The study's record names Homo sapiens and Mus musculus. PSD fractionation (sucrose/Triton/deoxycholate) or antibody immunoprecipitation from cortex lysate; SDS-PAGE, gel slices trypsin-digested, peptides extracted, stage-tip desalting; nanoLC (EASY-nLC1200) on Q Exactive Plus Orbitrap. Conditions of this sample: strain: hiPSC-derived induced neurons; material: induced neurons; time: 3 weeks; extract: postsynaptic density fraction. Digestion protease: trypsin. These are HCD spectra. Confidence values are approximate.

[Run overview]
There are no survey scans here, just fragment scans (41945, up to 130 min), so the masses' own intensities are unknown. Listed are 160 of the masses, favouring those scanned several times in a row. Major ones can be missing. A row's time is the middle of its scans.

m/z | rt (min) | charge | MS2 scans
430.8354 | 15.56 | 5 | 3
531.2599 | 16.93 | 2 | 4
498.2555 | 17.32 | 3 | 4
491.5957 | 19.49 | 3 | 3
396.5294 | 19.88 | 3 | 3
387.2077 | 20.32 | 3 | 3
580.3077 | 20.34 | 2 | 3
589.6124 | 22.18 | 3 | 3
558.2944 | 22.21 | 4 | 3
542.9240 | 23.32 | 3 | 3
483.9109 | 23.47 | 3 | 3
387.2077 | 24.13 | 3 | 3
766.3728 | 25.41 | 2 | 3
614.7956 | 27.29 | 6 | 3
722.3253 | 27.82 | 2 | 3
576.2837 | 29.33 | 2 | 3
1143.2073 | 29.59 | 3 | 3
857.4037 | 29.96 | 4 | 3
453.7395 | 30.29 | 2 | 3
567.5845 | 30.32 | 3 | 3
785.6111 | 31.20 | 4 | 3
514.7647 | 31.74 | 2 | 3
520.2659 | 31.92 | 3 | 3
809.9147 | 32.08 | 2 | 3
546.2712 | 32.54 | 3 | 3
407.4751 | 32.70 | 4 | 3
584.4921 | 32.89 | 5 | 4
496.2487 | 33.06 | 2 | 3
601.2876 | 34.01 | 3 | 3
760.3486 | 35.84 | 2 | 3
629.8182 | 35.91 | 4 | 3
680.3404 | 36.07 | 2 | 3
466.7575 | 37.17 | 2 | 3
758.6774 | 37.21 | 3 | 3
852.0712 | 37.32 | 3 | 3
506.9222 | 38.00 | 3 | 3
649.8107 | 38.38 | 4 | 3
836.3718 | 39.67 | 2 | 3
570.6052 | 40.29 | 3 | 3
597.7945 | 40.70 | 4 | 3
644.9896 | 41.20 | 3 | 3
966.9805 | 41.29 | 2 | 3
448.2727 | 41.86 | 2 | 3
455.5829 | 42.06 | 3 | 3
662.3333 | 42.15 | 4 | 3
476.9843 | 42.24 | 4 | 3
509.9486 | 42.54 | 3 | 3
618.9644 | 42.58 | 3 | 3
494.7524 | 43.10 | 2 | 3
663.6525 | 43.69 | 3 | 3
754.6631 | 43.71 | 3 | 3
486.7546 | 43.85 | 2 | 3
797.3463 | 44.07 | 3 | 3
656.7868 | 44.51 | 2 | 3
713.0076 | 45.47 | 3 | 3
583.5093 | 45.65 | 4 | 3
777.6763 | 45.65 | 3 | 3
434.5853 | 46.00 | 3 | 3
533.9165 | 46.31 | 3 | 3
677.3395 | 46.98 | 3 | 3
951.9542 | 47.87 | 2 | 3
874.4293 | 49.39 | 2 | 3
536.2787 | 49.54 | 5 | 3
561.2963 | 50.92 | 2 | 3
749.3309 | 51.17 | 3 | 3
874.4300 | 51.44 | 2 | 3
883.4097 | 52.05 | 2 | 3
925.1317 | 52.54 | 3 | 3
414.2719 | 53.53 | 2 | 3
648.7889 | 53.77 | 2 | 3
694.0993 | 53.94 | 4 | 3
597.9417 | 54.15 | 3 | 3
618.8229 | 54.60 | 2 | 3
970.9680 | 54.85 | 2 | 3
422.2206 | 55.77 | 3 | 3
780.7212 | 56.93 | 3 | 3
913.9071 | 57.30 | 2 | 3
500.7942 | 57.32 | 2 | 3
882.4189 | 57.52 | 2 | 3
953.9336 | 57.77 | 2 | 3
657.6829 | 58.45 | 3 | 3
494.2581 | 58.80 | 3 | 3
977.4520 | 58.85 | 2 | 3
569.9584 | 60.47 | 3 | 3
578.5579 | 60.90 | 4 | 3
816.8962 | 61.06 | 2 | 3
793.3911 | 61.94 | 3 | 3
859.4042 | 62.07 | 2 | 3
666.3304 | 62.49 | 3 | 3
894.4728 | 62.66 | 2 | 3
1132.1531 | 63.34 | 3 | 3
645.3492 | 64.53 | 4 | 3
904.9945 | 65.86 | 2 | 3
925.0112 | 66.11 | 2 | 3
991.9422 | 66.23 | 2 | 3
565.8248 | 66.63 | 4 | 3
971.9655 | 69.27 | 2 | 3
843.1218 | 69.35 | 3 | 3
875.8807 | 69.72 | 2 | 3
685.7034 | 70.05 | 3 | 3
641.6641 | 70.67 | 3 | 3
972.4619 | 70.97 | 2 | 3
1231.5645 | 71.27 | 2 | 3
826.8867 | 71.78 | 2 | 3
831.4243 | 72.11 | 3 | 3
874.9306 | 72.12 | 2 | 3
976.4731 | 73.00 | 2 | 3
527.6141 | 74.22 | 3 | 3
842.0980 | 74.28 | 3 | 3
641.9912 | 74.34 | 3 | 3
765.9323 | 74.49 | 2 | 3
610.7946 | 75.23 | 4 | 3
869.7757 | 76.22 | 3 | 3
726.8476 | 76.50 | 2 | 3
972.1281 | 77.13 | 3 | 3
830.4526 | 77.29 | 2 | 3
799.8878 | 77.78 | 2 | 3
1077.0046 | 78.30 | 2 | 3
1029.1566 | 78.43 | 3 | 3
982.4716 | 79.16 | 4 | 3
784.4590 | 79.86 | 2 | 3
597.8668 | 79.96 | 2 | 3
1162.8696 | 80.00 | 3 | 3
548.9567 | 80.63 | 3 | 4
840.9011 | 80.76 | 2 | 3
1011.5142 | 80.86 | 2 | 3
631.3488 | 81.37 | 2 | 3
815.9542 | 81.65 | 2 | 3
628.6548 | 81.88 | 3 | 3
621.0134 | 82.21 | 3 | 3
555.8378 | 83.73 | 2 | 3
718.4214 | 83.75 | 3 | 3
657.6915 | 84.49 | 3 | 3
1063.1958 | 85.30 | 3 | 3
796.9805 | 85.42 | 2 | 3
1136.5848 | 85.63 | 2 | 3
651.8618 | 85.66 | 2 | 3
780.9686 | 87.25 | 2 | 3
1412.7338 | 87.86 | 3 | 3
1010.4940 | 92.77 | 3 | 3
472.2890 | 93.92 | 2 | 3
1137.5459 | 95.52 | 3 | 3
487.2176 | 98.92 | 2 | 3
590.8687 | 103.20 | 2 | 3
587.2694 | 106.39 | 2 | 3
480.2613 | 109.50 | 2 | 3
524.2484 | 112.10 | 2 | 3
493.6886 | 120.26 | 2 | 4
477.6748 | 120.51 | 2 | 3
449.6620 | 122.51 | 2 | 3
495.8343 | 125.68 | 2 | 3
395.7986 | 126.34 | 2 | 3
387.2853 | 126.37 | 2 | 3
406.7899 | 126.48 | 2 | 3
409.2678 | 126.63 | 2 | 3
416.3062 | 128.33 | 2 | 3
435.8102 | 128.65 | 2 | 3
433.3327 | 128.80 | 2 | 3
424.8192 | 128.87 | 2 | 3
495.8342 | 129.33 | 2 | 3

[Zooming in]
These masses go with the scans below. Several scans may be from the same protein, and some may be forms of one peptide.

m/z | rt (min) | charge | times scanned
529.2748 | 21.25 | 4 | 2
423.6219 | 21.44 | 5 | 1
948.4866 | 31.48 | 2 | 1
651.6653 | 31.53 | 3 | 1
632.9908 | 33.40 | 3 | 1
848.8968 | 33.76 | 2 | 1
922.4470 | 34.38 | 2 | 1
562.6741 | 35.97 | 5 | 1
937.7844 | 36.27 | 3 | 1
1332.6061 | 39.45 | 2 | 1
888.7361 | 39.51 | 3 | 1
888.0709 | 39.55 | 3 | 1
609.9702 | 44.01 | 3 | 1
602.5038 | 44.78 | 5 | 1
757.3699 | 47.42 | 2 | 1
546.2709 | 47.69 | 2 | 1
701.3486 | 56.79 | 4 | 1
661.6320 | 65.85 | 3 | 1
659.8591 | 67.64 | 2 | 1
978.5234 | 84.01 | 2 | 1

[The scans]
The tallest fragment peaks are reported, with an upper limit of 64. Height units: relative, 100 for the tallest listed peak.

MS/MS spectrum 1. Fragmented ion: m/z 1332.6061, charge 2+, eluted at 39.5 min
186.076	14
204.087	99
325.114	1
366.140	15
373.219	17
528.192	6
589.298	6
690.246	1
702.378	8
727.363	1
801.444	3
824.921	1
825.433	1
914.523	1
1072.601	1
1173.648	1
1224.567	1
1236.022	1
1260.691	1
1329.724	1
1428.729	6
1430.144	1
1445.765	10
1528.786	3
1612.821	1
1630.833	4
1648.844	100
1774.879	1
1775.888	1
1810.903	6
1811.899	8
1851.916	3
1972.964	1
Putative peptide: AN(+1216.42)STGTLVITDPTR picked at isotope +2
Match confidence: 0.90
Next best: none found
From: Contactin-1 (CNTN1, Q12860)
Matched peaks: 373.219 = y3, 589.298 = y5, 702.378 = y6, 801.444 = y7, 914.523 = y8, 1072.601 = y10, 1173.648 = y11, 1260.691 = y12, 727.363 = b8-NH3, 186.076 = oxonium HexNAc-H2O, 204.087 = oxonium HexNAc, 366.140 = oxonium HexHexNAc, 528.192 = oxonium Hex2HexNAc, 824.921 = Y1^2+, 1445.765 = Y0, 1648.844 = Y1, 1851.916 = Y2

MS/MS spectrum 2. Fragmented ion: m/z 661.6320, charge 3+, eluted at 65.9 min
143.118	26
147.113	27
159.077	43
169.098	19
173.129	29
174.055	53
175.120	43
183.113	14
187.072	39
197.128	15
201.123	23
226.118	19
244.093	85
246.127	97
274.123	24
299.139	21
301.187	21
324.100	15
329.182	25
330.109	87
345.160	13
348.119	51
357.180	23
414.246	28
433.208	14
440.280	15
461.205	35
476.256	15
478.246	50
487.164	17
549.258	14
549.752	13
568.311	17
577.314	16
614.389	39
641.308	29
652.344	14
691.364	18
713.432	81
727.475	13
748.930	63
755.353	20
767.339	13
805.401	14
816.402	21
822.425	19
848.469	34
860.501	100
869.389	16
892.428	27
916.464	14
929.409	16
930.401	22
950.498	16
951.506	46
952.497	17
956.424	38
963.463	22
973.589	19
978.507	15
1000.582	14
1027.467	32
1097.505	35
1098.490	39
Putative peptide: DAGIYYC(+57.02)LASNNYGM(+15.99)VR
Match confidence: 0.99
Next best: none found
From: Contactin-1 (CNTN1, Q12860)
Matched peaks: 175.120 = y1, 478.246 = y4, 641.308 = y5, 755.353 = y6, 869.389 = y7, 187.072 = b2, 244.093 = b3, 357.180 = b4, 956.424 = b8, 1027.467 = b9, 414.246 = y4-CH4SO, 577.314 = y5-CH4SO, 805.401 = y7-CH4SO, 892.428 = y8-CH4SO, 963.463 = y9-CH4SO, 159.077 = a2, 329.182 = a4, 345.160 = int(C(+57.02)LA), 487.164 = int(YYC(+57.02))

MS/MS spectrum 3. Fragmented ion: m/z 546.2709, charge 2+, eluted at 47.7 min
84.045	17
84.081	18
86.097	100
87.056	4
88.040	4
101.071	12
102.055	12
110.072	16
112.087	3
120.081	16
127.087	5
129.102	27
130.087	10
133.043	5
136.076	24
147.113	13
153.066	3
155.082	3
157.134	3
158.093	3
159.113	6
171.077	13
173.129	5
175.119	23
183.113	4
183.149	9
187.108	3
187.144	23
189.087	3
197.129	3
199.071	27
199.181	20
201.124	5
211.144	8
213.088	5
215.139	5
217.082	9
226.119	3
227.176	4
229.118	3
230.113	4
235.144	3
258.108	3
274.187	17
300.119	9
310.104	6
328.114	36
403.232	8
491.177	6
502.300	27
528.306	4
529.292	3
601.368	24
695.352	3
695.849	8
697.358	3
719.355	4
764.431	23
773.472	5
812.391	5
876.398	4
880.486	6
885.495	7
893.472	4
Putative peptide: (+26.02)-DGEYVVEVR
Match confidence: 0.85
Next best: none found
From: Contactin-1 (CNTN1, Q12860)
Matched peaks: 175.119 = y1, 274.187 = y2, 403.232 = y3, 502.300 = y4, 601.368 = y5, 764.431 = y6, 893.472 = y7, 199.071 = b2, 328.114 = b3, 491.177 = b4, 158.093 = y1-NH3, 310.104 = b3-H2O, 171.077 = a2, 300.119 = a3, 84.045 = Imm-E-H2O, 88.040 = Imm-D, 102.055 = Imm-E, 112.087 = Imm-R-NH3, 136.076 = Imm-Y

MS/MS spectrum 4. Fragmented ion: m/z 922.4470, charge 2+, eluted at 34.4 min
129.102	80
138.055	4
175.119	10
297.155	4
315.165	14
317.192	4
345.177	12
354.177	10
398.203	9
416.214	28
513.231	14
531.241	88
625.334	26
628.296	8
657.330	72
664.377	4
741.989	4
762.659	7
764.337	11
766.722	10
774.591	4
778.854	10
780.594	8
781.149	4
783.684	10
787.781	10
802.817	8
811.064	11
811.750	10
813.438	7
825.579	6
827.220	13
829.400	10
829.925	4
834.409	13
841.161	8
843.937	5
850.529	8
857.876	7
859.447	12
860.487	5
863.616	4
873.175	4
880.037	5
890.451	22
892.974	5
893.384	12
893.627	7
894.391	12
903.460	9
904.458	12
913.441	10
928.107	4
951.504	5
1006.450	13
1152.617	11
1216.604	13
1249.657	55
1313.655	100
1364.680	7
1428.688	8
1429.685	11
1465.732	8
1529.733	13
Putative peptide: DAKTDPPIIEGNM(+15.99)EAAR
Match confidence: 0.99
Next best: none found
From: Contactin-1 (CNTN1, Q12860)
Matched peaks: 175.119 = y1, 317.192 = y3, 764.337 = y7, 893.384 = y8, 1006.450 = y9, 1216.604 = y11, 1313.655 = y12, 657.330 = y12^2+, 1428.688 = y13, 1529.733 = y14, 315.165 = b3, 416.214 = b4, 531.241 = b5, 628.296 = b6, 951.504 = b9, 1249.657 = y12-CH4SO, 625.334 = y12-CH4SO^2+, 1364.680 = y13-CH4SO, 1465.732 = y14-CH4SO, 297.155 = b3-H2O, 398.203 = b4-H2O, 513.231 = b5-H2O, 890.451 = precursor-CH4SO^2+, 913.441 = precursor-H2O^2+, 345.177 = int(KTD), 894.391 = y8 isotope, 1429.685 = y13 isotope

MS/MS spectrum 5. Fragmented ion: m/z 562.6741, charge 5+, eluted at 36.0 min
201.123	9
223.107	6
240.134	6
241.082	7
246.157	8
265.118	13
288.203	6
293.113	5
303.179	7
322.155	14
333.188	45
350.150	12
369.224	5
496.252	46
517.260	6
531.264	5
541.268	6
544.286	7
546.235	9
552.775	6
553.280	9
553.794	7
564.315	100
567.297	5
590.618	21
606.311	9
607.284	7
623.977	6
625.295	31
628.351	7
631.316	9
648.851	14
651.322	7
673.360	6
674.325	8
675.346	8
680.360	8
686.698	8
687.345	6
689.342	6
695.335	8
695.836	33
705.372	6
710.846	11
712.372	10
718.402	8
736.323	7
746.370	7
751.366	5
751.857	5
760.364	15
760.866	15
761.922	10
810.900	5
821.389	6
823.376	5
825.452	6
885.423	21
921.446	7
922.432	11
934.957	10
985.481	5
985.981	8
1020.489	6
Putative peptide: YWAAHDKEEAANRVQVTSQEYSAR
Match confidence: 0.90
Next best: none found
From: Contactin-1 (CNTN1, Q12860)
Matched peaks: 246.157 = y2, 333.188 = y3, 496.252 = y4, 625.295 = y5, 712.372 = y12^2+, 689.342 = y18^3+, 350.150 = b2, 821.389 = b14^2+, 885.423 = b15^2+, 590.618 = b15^3+, 934.957 = b16^2+, 985.481 = b17^2+, 607.284 = y5-H2O, 736.323 = y6-NH3, 1020.489 = b18-NH3^2+, 322.155 = a2, 985.981 = b17^2+ isotope

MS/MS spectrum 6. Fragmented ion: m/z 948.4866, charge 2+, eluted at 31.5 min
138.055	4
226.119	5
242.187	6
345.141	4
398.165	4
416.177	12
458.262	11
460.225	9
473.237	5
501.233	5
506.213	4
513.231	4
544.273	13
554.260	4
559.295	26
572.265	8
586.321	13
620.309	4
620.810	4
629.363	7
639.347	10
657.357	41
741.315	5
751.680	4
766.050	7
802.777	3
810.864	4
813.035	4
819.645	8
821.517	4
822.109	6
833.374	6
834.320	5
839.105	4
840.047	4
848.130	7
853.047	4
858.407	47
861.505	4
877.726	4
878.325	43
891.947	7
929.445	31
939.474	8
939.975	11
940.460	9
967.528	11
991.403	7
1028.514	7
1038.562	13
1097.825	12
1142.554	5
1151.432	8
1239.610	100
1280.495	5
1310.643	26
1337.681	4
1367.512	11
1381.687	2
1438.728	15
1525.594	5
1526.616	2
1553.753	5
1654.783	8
Putative peptide: IKTDGAAPNVAPSDVGGGGGR
Match confidence: 0.99
Next best: none found
From: Contactin-1 (CNTN1, Q12860)
Matched peaks: 460.225 = y6, 559.295 = y7, 858.407 = y10, 929.445 = y11, 1028.514 = y12, 1142.554 = y13, 1239.610 = y14, 620.309 = y14^2+, 1310.643 = y15, 1381.687 = y16, 1553.753 = y18, 1654.783 = y19, 891.947 = y20^2+, 242.187 = b2, 458.262 = b4, 586.321 = b6, 657.357 = b7, 967.528 = b10, 1038.562 = b11, 1337.681 = b14, 639.347 = b7-H2O, 629.363 = a7, 939.474 = precursor-H2O^2+, 939.975 = precursor-NH3^2+, 345.141 = int(TDGA), 513.231 = int(PSDVGG), 620.810 = y14^2+ isotope
Probably mixed in: ATAESASEC(+57.02)LPC(+57.02)DC(+57.02)NGR (2+, m/z 949.38): 506.213 = y4, 878.325 = y7, 1367.512 = y11, 1525.594 = y13

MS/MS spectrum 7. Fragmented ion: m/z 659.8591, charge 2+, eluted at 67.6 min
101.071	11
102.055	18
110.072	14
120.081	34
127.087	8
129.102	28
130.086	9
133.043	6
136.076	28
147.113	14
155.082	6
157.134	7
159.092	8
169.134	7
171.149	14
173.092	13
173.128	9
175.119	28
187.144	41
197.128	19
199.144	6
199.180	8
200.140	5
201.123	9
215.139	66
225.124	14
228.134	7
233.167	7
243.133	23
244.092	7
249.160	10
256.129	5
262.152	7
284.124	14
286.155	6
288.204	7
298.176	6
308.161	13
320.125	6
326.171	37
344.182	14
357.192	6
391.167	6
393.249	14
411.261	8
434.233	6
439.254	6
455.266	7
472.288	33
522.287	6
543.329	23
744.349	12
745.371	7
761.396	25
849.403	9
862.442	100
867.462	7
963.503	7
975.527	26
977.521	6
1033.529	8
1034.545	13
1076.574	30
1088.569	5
Putative peptide: ELTITW(+31.99)APLSR
Match confidence: 0.90
Next best: none found
From: Contactin-1 (CNTN1, Q12860)
Matched peaks: 175.119 = y1, 262.152 = y2, 472.288 = y4, 543.329 = y5, 761.396 = y6, 862.442 = y7, 975.527 = y8, 1076.574 = y9, 243.133 = b2, 344.182 = b3, 455.266 = y4-NH3, 225.124 = b2-H2O, 326.171 = b3-H2O, 439.254 = b4-H2O, 102.055 = a1, 215.139 = a2, 173.128 = int(LS-CO), 201.123 = int(LS), 298.176 = int(PLS), 320.125 = int(TW(+31.99)), 159.092 = Imm-W

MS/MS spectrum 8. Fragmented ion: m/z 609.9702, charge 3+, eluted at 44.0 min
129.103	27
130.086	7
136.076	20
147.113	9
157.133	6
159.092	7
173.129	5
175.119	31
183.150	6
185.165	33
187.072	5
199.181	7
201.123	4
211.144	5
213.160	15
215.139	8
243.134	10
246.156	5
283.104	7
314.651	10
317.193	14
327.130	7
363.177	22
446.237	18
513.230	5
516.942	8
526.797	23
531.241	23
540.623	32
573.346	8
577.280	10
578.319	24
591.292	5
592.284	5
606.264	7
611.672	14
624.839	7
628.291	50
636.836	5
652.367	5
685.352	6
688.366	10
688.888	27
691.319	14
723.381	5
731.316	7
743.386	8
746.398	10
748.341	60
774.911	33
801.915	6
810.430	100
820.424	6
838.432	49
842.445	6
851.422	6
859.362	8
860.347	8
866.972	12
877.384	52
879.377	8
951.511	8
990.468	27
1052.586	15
Compared with scan 4, the neutral mass is about 15.99 Da lighter. The peaks in common include scan 4's b5, b6, b9, y1 and y3. Moved by the same mass: that scan's y7 to 748.341, y8 to 877.384, y9 to 990.468.
Putative peptide: DAKTDPPIIEGNMEAAR
Match confidence: 0.99
Next best: none found
From: Contactin-1 (CNTN1, Q12860)
Matched peaks: 175.119 = y1, 246.156 = y2, 317.193 = y3, 446.237 = y4, 577.280 = y5, 691.319 = y6, 748.341 = y7, 877.384 = y8, 990.468 = y9, 187.072 = b2, 531.241 = b5, 628.291 = b6, 314.651 = b6^2+, 363.177 = b7^2+, 838.432 = b8, 951.511 = b9, 731.316 = y7-NH3, 513.230 = b5-H2O, 820.424 = b8-H2O, 183.150 = int(PI-CO), 211.144 = int(PI), 215.139 = int(IE-CO), 243.134 = int(IE)

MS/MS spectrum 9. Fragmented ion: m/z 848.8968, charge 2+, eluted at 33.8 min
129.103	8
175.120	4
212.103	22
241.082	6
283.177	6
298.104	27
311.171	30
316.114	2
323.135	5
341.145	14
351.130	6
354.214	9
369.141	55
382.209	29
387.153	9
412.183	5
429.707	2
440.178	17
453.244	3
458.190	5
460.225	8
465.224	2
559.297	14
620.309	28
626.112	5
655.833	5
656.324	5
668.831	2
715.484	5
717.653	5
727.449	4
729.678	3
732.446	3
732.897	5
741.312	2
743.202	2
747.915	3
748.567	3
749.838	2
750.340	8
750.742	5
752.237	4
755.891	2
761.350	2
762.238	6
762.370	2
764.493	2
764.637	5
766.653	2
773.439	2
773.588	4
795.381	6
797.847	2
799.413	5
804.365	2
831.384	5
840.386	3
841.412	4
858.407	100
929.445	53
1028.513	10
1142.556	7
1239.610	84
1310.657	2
Putative peptide: (+42.01)-TDGAAPNVAPSDVGGGGGR
Match confidence: 0.45
Next best: none found
From: Contactin-1 (CNTN1, Q12860), if the peptide is right
Matched peaks: 175.120 = y1, 460.225 = y6, 559.297 = y7, 761.350 = y9, 858.407 = y10, 429.707 = y10^2+, 929.445 = y11, 465.224 = y11^2+, 1028.513 = y12, 1142.556 = y13, 1239.610 = y14, 620.309 = y14^2+, 1310.657 = y15, 655.833 = y15^2+, 316.114 = b3, 387.153 = b4, 458.190 = b5, 241.082 = b2-H2O, 298.104 = b3-H2O, 369.141 = b4-H2O, 440.178 = b5-H2O, 750.340 = b8-H2O, 840.386 = precursor-NH3^2+, 212.103 = int(PN), 311.171 = int(PNV), 382.209 = int(APNV)

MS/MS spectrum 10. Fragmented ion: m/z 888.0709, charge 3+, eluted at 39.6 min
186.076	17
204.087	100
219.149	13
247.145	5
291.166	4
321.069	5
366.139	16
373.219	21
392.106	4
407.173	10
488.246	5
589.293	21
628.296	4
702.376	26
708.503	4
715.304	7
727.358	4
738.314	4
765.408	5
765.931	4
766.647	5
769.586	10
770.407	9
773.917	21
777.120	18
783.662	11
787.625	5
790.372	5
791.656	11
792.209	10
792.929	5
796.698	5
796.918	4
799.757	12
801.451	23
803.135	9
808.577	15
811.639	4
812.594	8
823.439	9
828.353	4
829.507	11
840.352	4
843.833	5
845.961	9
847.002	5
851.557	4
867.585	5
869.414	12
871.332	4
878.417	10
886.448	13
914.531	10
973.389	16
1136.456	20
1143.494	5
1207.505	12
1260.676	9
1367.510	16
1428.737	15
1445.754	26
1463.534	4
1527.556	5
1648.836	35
Putative peptide: AN(+1216.42)STGTLVITDPTR
Match confidence: 0.90
Next best: none found
From: Contactin-1 (CNTN1, Q12860)
Matched peaks: 373.219 = y3, 488.246 = y4, 589.293 = y5, 702.376 = y6, 801.451 = y7, 914.531 = y8, 1260.676 = y12, 628.296 = b7-NH3, 727.358 = b8-NH3, 186.076 = oxonium HexNAc-H2O, 204.087 = oxonium HexNAc, 366.139 = oxonium HexHexNAc, 1445.754 = Y0, 1648.836 = Y1

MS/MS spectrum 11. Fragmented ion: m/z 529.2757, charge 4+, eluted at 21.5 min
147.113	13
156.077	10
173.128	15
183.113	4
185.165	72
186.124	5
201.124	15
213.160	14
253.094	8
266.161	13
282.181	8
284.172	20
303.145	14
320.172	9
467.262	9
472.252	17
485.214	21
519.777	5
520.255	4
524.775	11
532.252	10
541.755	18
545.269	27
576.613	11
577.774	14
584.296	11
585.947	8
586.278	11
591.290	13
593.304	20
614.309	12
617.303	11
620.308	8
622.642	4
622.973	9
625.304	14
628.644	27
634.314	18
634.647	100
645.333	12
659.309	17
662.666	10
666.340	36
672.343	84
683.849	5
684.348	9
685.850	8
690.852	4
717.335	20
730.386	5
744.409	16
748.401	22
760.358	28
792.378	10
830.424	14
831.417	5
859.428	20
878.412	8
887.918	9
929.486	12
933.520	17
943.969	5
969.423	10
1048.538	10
Putative peptide: VLYRPDGQHDGKLYSTHK
Match confidence: 0.99
Next best: none found
From: Contactin-1 (CNTN1, Q12860)
Matched peaks: 147.113 = y1, 284.172 = y2, 472.252 = y4, 748.401 = y6, 933.520 = y8, 467.262 = y8^2+, 1048.538 = y9, 524.775 = y9^2+, 593.304 = y10^2+, 685.850 = y12^2+, 634.647 = y16^3+, 672.343 = y17^3+, 213.160 = b2, 744.409 = b6, 929.486 = b8, 591.290 = b10^2+, 683.849 = b12^2+, 266.161 = y2-H2O, 617.303 = y5-H2O, 730.386 = y6-H2O, 584.296 = y10-H2O^2+, 185.165 = a2, 186.124 = int(GK), 253.094 = int(HD), 320.172 = int(YR), 532.252 = int(YRPD)

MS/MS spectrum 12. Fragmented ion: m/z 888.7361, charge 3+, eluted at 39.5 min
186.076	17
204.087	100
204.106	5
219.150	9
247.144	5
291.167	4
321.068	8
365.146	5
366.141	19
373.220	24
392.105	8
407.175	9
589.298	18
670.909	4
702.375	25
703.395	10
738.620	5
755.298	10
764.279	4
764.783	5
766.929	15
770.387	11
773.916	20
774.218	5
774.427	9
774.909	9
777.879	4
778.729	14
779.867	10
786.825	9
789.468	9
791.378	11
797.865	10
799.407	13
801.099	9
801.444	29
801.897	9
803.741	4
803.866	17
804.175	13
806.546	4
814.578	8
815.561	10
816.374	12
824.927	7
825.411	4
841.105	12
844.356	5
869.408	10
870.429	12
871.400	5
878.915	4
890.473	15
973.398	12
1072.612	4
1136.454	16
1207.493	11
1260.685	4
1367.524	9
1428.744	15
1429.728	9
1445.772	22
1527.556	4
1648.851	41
Putative peptide: AN(+1216.42)STGTLVITDPTR picked at isotope +2
Match confidence: 0.90
Next best: none found
From: Contactin-1 (CNTN1, Q12860)
Matched peaks: 373.220 = y3, 589.298 = y5, 702.375 = y6, 801.444 = y7, 1072.612 = y10, 1260.685 = y12, 186.076 = oxonium HexNAc-H2O, 204.087 = oxonium HexNAc, 366.141 = oxonium HexHexNAc, 824.927 = Y1^2+, 1445.772 = Y0, 1648.851 = Y1

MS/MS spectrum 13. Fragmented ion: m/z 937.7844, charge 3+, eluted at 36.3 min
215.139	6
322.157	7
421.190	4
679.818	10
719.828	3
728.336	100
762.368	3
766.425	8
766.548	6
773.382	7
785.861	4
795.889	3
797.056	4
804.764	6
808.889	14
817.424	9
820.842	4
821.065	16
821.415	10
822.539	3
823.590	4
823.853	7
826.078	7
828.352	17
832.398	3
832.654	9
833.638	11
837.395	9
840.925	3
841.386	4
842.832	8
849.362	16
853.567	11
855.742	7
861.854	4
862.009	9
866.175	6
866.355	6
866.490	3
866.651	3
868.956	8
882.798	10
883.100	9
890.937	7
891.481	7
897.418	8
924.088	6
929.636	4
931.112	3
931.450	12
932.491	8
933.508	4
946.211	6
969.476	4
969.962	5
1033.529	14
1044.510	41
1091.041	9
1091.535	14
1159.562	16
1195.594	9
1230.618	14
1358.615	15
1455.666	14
Putative peptide: YWAAHDKEEAANRVQVTSQEYSAR picked at isotope +2
Match confidence: 0.90
Next best: none found
From: Contactin-1 (CNTN1, Q12860)
Matched peaks: 969.476 = y17^2+, 1033.529 = y18^2+, 1091.041 = y19^2+, 1159.562 = y20^2+, 797.056 = y21^3+, 1230.618 = y22^2+, 421.190 = b3, 322.157 = a2, 931.112 = precursor-H2O^3+, 931.450 = precursor-NH3^3+, 1091.535 = y19^2+ isotope

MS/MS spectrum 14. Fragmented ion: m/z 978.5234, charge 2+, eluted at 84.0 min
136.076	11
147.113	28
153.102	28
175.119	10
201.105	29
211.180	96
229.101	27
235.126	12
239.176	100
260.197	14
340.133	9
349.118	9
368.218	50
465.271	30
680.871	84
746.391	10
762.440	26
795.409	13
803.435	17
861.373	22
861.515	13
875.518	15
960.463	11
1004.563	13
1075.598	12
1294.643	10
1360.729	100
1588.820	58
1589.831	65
Putative peptide: (+26.02)-VLEPMPSTAEISTSGAVLK
Match confidence: 0.90
Next best: none found
From: Contactin-1 (CNTN1, Q12860)
Matched peaks: 147.113 = y1, 260.197 = y2, 762.440 = y8, 875.518 = y9, 1004.563 = y10, 1075.598 = y11, 1360.729 = y14, 680.871 = y14^2+, 746.391 = y15^2+, 1588.820 = y16, 239.176 = b2, 368.218 = b3, 465.271 = b4, 211.180 = a2, 201.105 = int(PM-CO), 229.101 = int(PM), 1589.831 = y16 isotope

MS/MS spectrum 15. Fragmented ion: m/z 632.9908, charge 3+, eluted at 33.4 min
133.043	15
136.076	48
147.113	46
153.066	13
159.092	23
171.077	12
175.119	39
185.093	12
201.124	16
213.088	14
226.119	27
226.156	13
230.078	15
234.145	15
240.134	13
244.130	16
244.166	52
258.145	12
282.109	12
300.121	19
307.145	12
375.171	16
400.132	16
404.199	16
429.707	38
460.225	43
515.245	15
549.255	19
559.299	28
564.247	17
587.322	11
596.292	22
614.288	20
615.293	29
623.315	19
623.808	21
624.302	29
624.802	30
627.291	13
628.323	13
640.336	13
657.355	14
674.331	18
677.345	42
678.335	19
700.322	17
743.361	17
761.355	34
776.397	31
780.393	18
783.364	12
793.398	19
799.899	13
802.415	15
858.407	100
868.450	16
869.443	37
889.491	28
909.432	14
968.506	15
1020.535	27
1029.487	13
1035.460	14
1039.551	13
Relative to scan 6, the neutral mass is about 0.99 Da heavier. Recurring here: that scan's b7, y6, y7 and y10. Shifted by that mass: that scan's b10 to 968.506, b11 to 1039.551.
Putative peptide: IKTDGAAPN(+0.98)VAPSDVGGGGGR
Match confidence: 0.90
Next best: none found
From: Contactin-1 (CNTN1, Q12860)
Matched peaks: 175.119 = y1, 460.225 = y6, 559.299 = y7, 674.331 = y8, 761.355 = y9, 858.407 = y10, 429.707 = y10^2+, 258.145 = b5^2+, 657.355 = b7, 869.443 = b9, 968.506 = b10, 1039.551 = b11, 776.397 = b17^2+, 640.336 = b7-NH3, 240.134 = int(AAP), 282.109 = int(PSD-H2O), 300.121 = int(PSD)

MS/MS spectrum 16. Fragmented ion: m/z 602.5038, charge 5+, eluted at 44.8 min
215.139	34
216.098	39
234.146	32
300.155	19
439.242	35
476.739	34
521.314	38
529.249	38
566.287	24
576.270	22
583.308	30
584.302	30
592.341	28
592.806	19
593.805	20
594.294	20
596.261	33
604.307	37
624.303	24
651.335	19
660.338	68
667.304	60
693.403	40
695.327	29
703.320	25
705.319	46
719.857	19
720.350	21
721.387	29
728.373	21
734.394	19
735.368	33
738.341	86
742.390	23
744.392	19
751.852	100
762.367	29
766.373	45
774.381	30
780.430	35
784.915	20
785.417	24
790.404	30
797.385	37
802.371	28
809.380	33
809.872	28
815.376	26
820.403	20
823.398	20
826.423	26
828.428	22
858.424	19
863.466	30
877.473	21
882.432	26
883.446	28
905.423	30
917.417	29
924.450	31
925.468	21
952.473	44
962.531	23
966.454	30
Putative peptide: VTVTNPDTGRYVHKDETMSPSTAFQVK
Match confidence: 0.60
Next best: none found
From: Contactin-1 (CNTN1, Q12860), if the peptide is right
Matched peaks: 521.314 = y4, 592.341 = y5, 693.403 = y6, 780.430 = y7, 877.473 = y8, 439.242 = y8^2+, 784.915 = b14^2+, 593.805 = b11-H2O^2+, 594.294 = b11-NH3^2+, 785.417 = b14^2+ isotope

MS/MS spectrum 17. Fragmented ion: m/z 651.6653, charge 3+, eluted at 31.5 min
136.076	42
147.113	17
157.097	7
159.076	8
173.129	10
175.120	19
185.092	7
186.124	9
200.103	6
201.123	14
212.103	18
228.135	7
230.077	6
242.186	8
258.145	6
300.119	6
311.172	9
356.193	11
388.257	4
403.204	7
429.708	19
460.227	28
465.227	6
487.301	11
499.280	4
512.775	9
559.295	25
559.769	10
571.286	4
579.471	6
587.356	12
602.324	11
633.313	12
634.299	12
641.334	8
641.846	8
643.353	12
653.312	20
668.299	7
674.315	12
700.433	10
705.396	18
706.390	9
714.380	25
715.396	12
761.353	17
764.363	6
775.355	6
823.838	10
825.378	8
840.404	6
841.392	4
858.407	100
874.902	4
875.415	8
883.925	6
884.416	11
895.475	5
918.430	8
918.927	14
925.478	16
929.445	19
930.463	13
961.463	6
Putative peptide: IKTD(+57.02)GAAPNVAPSDVGGGGGR
Match confidence: 0.30
Next best: IK(+57.02)TDGAAPNVAPSDVGGGGGR (prob. 0.20); (+57.02)-IKTDGAAPNVAPSDVGGGGGR (prob. 0.20)
From: Contactin-1 (CNTN1, Q12860), if the peptide is right
Matched peaks (top candidate): 175.120 = y1, 403.204 = y5, 460.227 = y6, 559.295 = y7, 761.353 = y9, 858.407 = y10, 429.708 = y10^2+, 929.445 = y11, 465.227 = y11^2+, 242.186 = b2, 258.145 = b4^2+, 714.380 = b7, 925.478 = b9, 512.775 = b10^2+, 840.404 = y10-H2O, 157.097 = int(VG), 185.092 = int(PS), 200.103 = int(GAA), 212.103 = int(PN), 230.077 = int(D(+57.02)G), 300.119 = int(PSD), 311.172 = int(PNV)

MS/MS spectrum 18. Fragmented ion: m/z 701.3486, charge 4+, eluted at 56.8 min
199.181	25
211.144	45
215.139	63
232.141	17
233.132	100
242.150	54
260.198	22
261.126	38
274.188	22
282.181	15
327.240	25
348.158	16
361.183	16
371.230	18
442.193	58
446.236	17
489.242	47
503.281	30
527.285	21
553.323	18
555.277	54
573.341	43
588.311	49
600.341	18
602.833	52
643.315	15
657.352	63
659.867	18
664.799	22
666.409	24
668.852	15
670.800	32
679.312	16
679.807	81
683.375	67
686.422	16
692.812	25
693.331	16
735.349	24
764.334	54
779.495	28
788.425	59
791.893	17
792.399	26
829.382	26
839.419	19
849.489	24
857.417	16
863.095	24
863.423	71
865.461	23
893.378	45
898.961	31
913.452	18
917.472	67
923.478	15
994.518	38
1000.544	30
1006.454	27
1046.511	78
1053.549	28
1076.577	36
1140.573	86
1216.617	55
Compared with scan 4, this peptide measures about 958.49 Da heavier. Shared peaks include that scan's y7, y8, y9 and y11.
Putative peptide: TILSDDWKDAKTDPPIIEGNM(+15.99)EAAR
Match confidence: 0.90
Next best: none found
From: Contactin-1 (CNTN1, Q12860)
Matched peaks: 446.236 = y4, 764.334 = y7, 893.378 = y8, 1006.454 = y9, 1216.617 = y11, 863.423 = y23^3+, 215.139 = b2, 898.961 = b16^2+, 829.382 = b22^3+, 643.315 = y6-CH4SO, 913.452 = y17-H2O^2+
Probably mixed in: ALGLEESLVQEGR (2+, m/z 700.88): 232.141 = y2, 242.150 = b3, 361.183 = y3, 489.242 = y4, 588.311 = y5, 788.425 = y7, 917.472 = y8, 1046.511 = y9

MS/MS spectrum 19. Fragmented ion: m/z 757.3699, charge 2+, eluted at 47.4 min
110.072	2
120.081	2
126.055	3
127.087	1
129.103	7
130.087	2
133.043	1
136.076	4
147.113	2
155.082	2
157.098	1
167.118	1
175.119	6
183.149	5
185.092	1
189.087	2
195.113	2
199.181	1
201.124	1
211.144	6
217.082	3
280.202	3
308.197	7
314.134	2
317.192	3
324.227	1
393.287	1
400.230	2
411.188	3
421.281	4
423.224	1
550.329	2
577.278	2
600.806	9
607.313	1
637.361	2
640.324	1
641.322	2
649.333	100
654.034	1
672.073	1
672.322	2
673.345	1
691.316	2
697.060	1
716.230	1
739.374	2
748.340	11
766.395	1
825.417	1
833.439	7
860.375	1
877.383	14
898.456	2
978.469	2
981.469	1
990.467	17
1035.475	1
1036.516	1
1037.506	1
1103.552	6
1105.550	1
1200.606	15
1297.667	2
Relative to scan 8, the neutral mass is about 314.16 Da lighter. Recurring here: scan 8's y1, y3, y5, y6, y7, y8 and y9. Moved by the same mass: that scan's b5 to 217.082 (b2 here), b6 to 314.134 (b3 here), b9 to 637.361 (b6 here).
Putative peptide: TDPPIIEGNMEAAR
Match confidence: 0.99
Next best: none found
From: Contactin-1 (CNTN1, Q12860)
Matched peaks: 175.119 = y1, 317.192 = y3, 577.278 = y5, 691.316 = y6, 748.340 = y7, 877.383 = y8, 990.467 = y9, 1103.552 = y10, 1200.606 = y11, 600.806 = y11^2+, 1297.667 = y12, 649.333 = y12^2+, 217.082 = b2, 314.134 = b3, 411.188 = b4, 637.361 = b6, 766.395 = b7, 640.324 = y12-H2O^2+, 189.087 = a2, 167.118 = int(PP-CO), 183.149 = int(PI-CO), 195.113 = int(PP), 211.144 = int(PI), 308.197 = int(PPI), 324.227 = int(PII), 421.281 = int(PPII), 423.224 = int(DPPI)

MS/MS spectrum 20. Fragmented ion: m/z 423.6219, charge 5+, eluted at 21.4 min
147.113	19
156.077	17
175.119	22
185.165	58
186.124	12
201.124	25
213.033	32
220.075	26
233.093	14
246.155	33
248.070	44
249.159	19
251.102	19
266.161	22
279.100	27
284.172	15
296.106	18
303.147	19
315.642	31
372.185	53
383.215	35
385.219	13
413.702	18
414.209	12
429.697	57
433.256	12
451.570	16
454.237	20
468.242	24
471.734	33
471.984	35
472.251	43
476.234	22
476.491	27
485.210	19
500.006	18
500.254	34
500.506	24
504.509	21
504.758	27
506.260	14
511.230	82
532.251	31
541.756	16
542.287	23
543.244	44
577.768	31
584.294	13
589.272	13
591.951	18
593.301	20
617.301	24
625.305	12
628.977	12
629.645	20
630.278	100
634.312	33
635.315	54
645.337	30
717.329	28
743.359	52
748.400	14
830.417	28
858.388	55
The same neutral mass as scan 11, in a different charge state and at about the same time. Recurring here: that scan's y1, y2, y4, y6 and y10^2+.
Putative peptide: VLYRPDGQHDGKLYSTHK
Match confidence: 0.90
Next best: none found
From: Contactin-1 (CNTN1, Q12860)
Matched peaks: 147.113 = y1, 284.172 = y2, 385.219 = y3, 472.251 = y4, 635.315 = y5, 748.400 = y6, 593.301 = y10^2+, 743.359 = y13^2+, 266.161 = y2-H2O, 454.237 = y4-H2O, 617.301 = y5-H2O, 584.294 = y10-H2O^2+, 185.165 = a2

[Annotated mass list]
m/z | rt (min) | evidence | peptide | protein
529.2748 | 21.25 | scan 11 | VLYRPDGQHDGKLYSTHK | CNTN1
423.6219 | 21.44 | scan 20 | VLYRPDGQHDGKLYSTHK | CNTN1
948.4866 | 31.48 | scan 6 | IKTDGAAPNVAPSDVGGGGGR | CNTN1
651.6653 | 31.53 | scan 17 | IKTD(+57.02)GAAPNVAPSDVGGGGGR (only a guess) | CNTN1, if the peptide is right
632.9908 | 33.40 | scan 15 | IKTDGAAPN(+0.98)VAPSDVGGGGGR | CNTN1
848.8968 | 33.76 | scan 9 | (+42.01)-TDGAAPNVAPSDVGGGGGR (only a guess) | CNTN1, if the peptide is right
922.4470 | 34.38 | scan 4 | DAKTDPPIIEGNM(+15.99)EAAR | CNTN1
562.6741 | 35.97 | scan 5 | YWAAHDKEEAANRVQVTSQEYSAR | CNTN1
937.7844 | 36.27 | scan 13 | YWAAHDKEEAANRVQVTSQEYSAR picked at isotope +2 | CNTN1
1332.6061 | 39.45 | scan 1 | AN(+1216.42)STGTLVITDPTR picked at isotope +2 | CNTN1
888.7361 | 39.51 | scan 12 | AN(+1216.42)STGTLVITDPTR picked at isotope +2 | CNTN1
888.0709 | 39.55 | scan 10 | AN(+1216.42)STGTLVITDPTR | CNTN1
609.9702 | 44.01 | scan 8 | DAKTDPPIIEGNMEAAR | CNTN1
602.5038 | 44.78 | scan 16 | VTVTNPDTGRYVHKDETMSPSTAFQVK (uncertain) | CNTN1, if the peptide is right
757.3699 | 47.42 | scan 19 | TDPPIIEGNMEAAR | CNTN1
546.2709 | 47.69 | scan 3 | (+26.02)-DGEYVVEVR | CNTN1
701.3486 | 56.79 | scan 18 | TILSDDWKDAKTDPPIIEGNM(+15.99)EAAR | CNTN1
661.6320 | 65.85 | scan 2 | DAGIYYC(+57.02)LASNNYGM(+15.99)VR | CNTN1
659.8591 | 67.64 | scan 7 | ELTITW(+31.99)APLSR | CNTN1
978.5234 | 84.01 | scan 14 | (+26.02)-VLEPMPSTAEISTSGAVLK | CNTN1

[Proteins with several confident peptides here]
- Scans 1, 2, 3, 4, 5, 6, 7, 8, 10, 11, 12, 13, 14, 15, 18, 19 and 20: 11 peptides of Contactin-1 (CNTN1, Q12860). These scans cover residues 108-124, 278-296, 493-506, 643-667, 699-719, 722-732, 844-867, 942-959 and 969-977 of its 1018 residues. Scans 9, 16 and 17 may belong here too.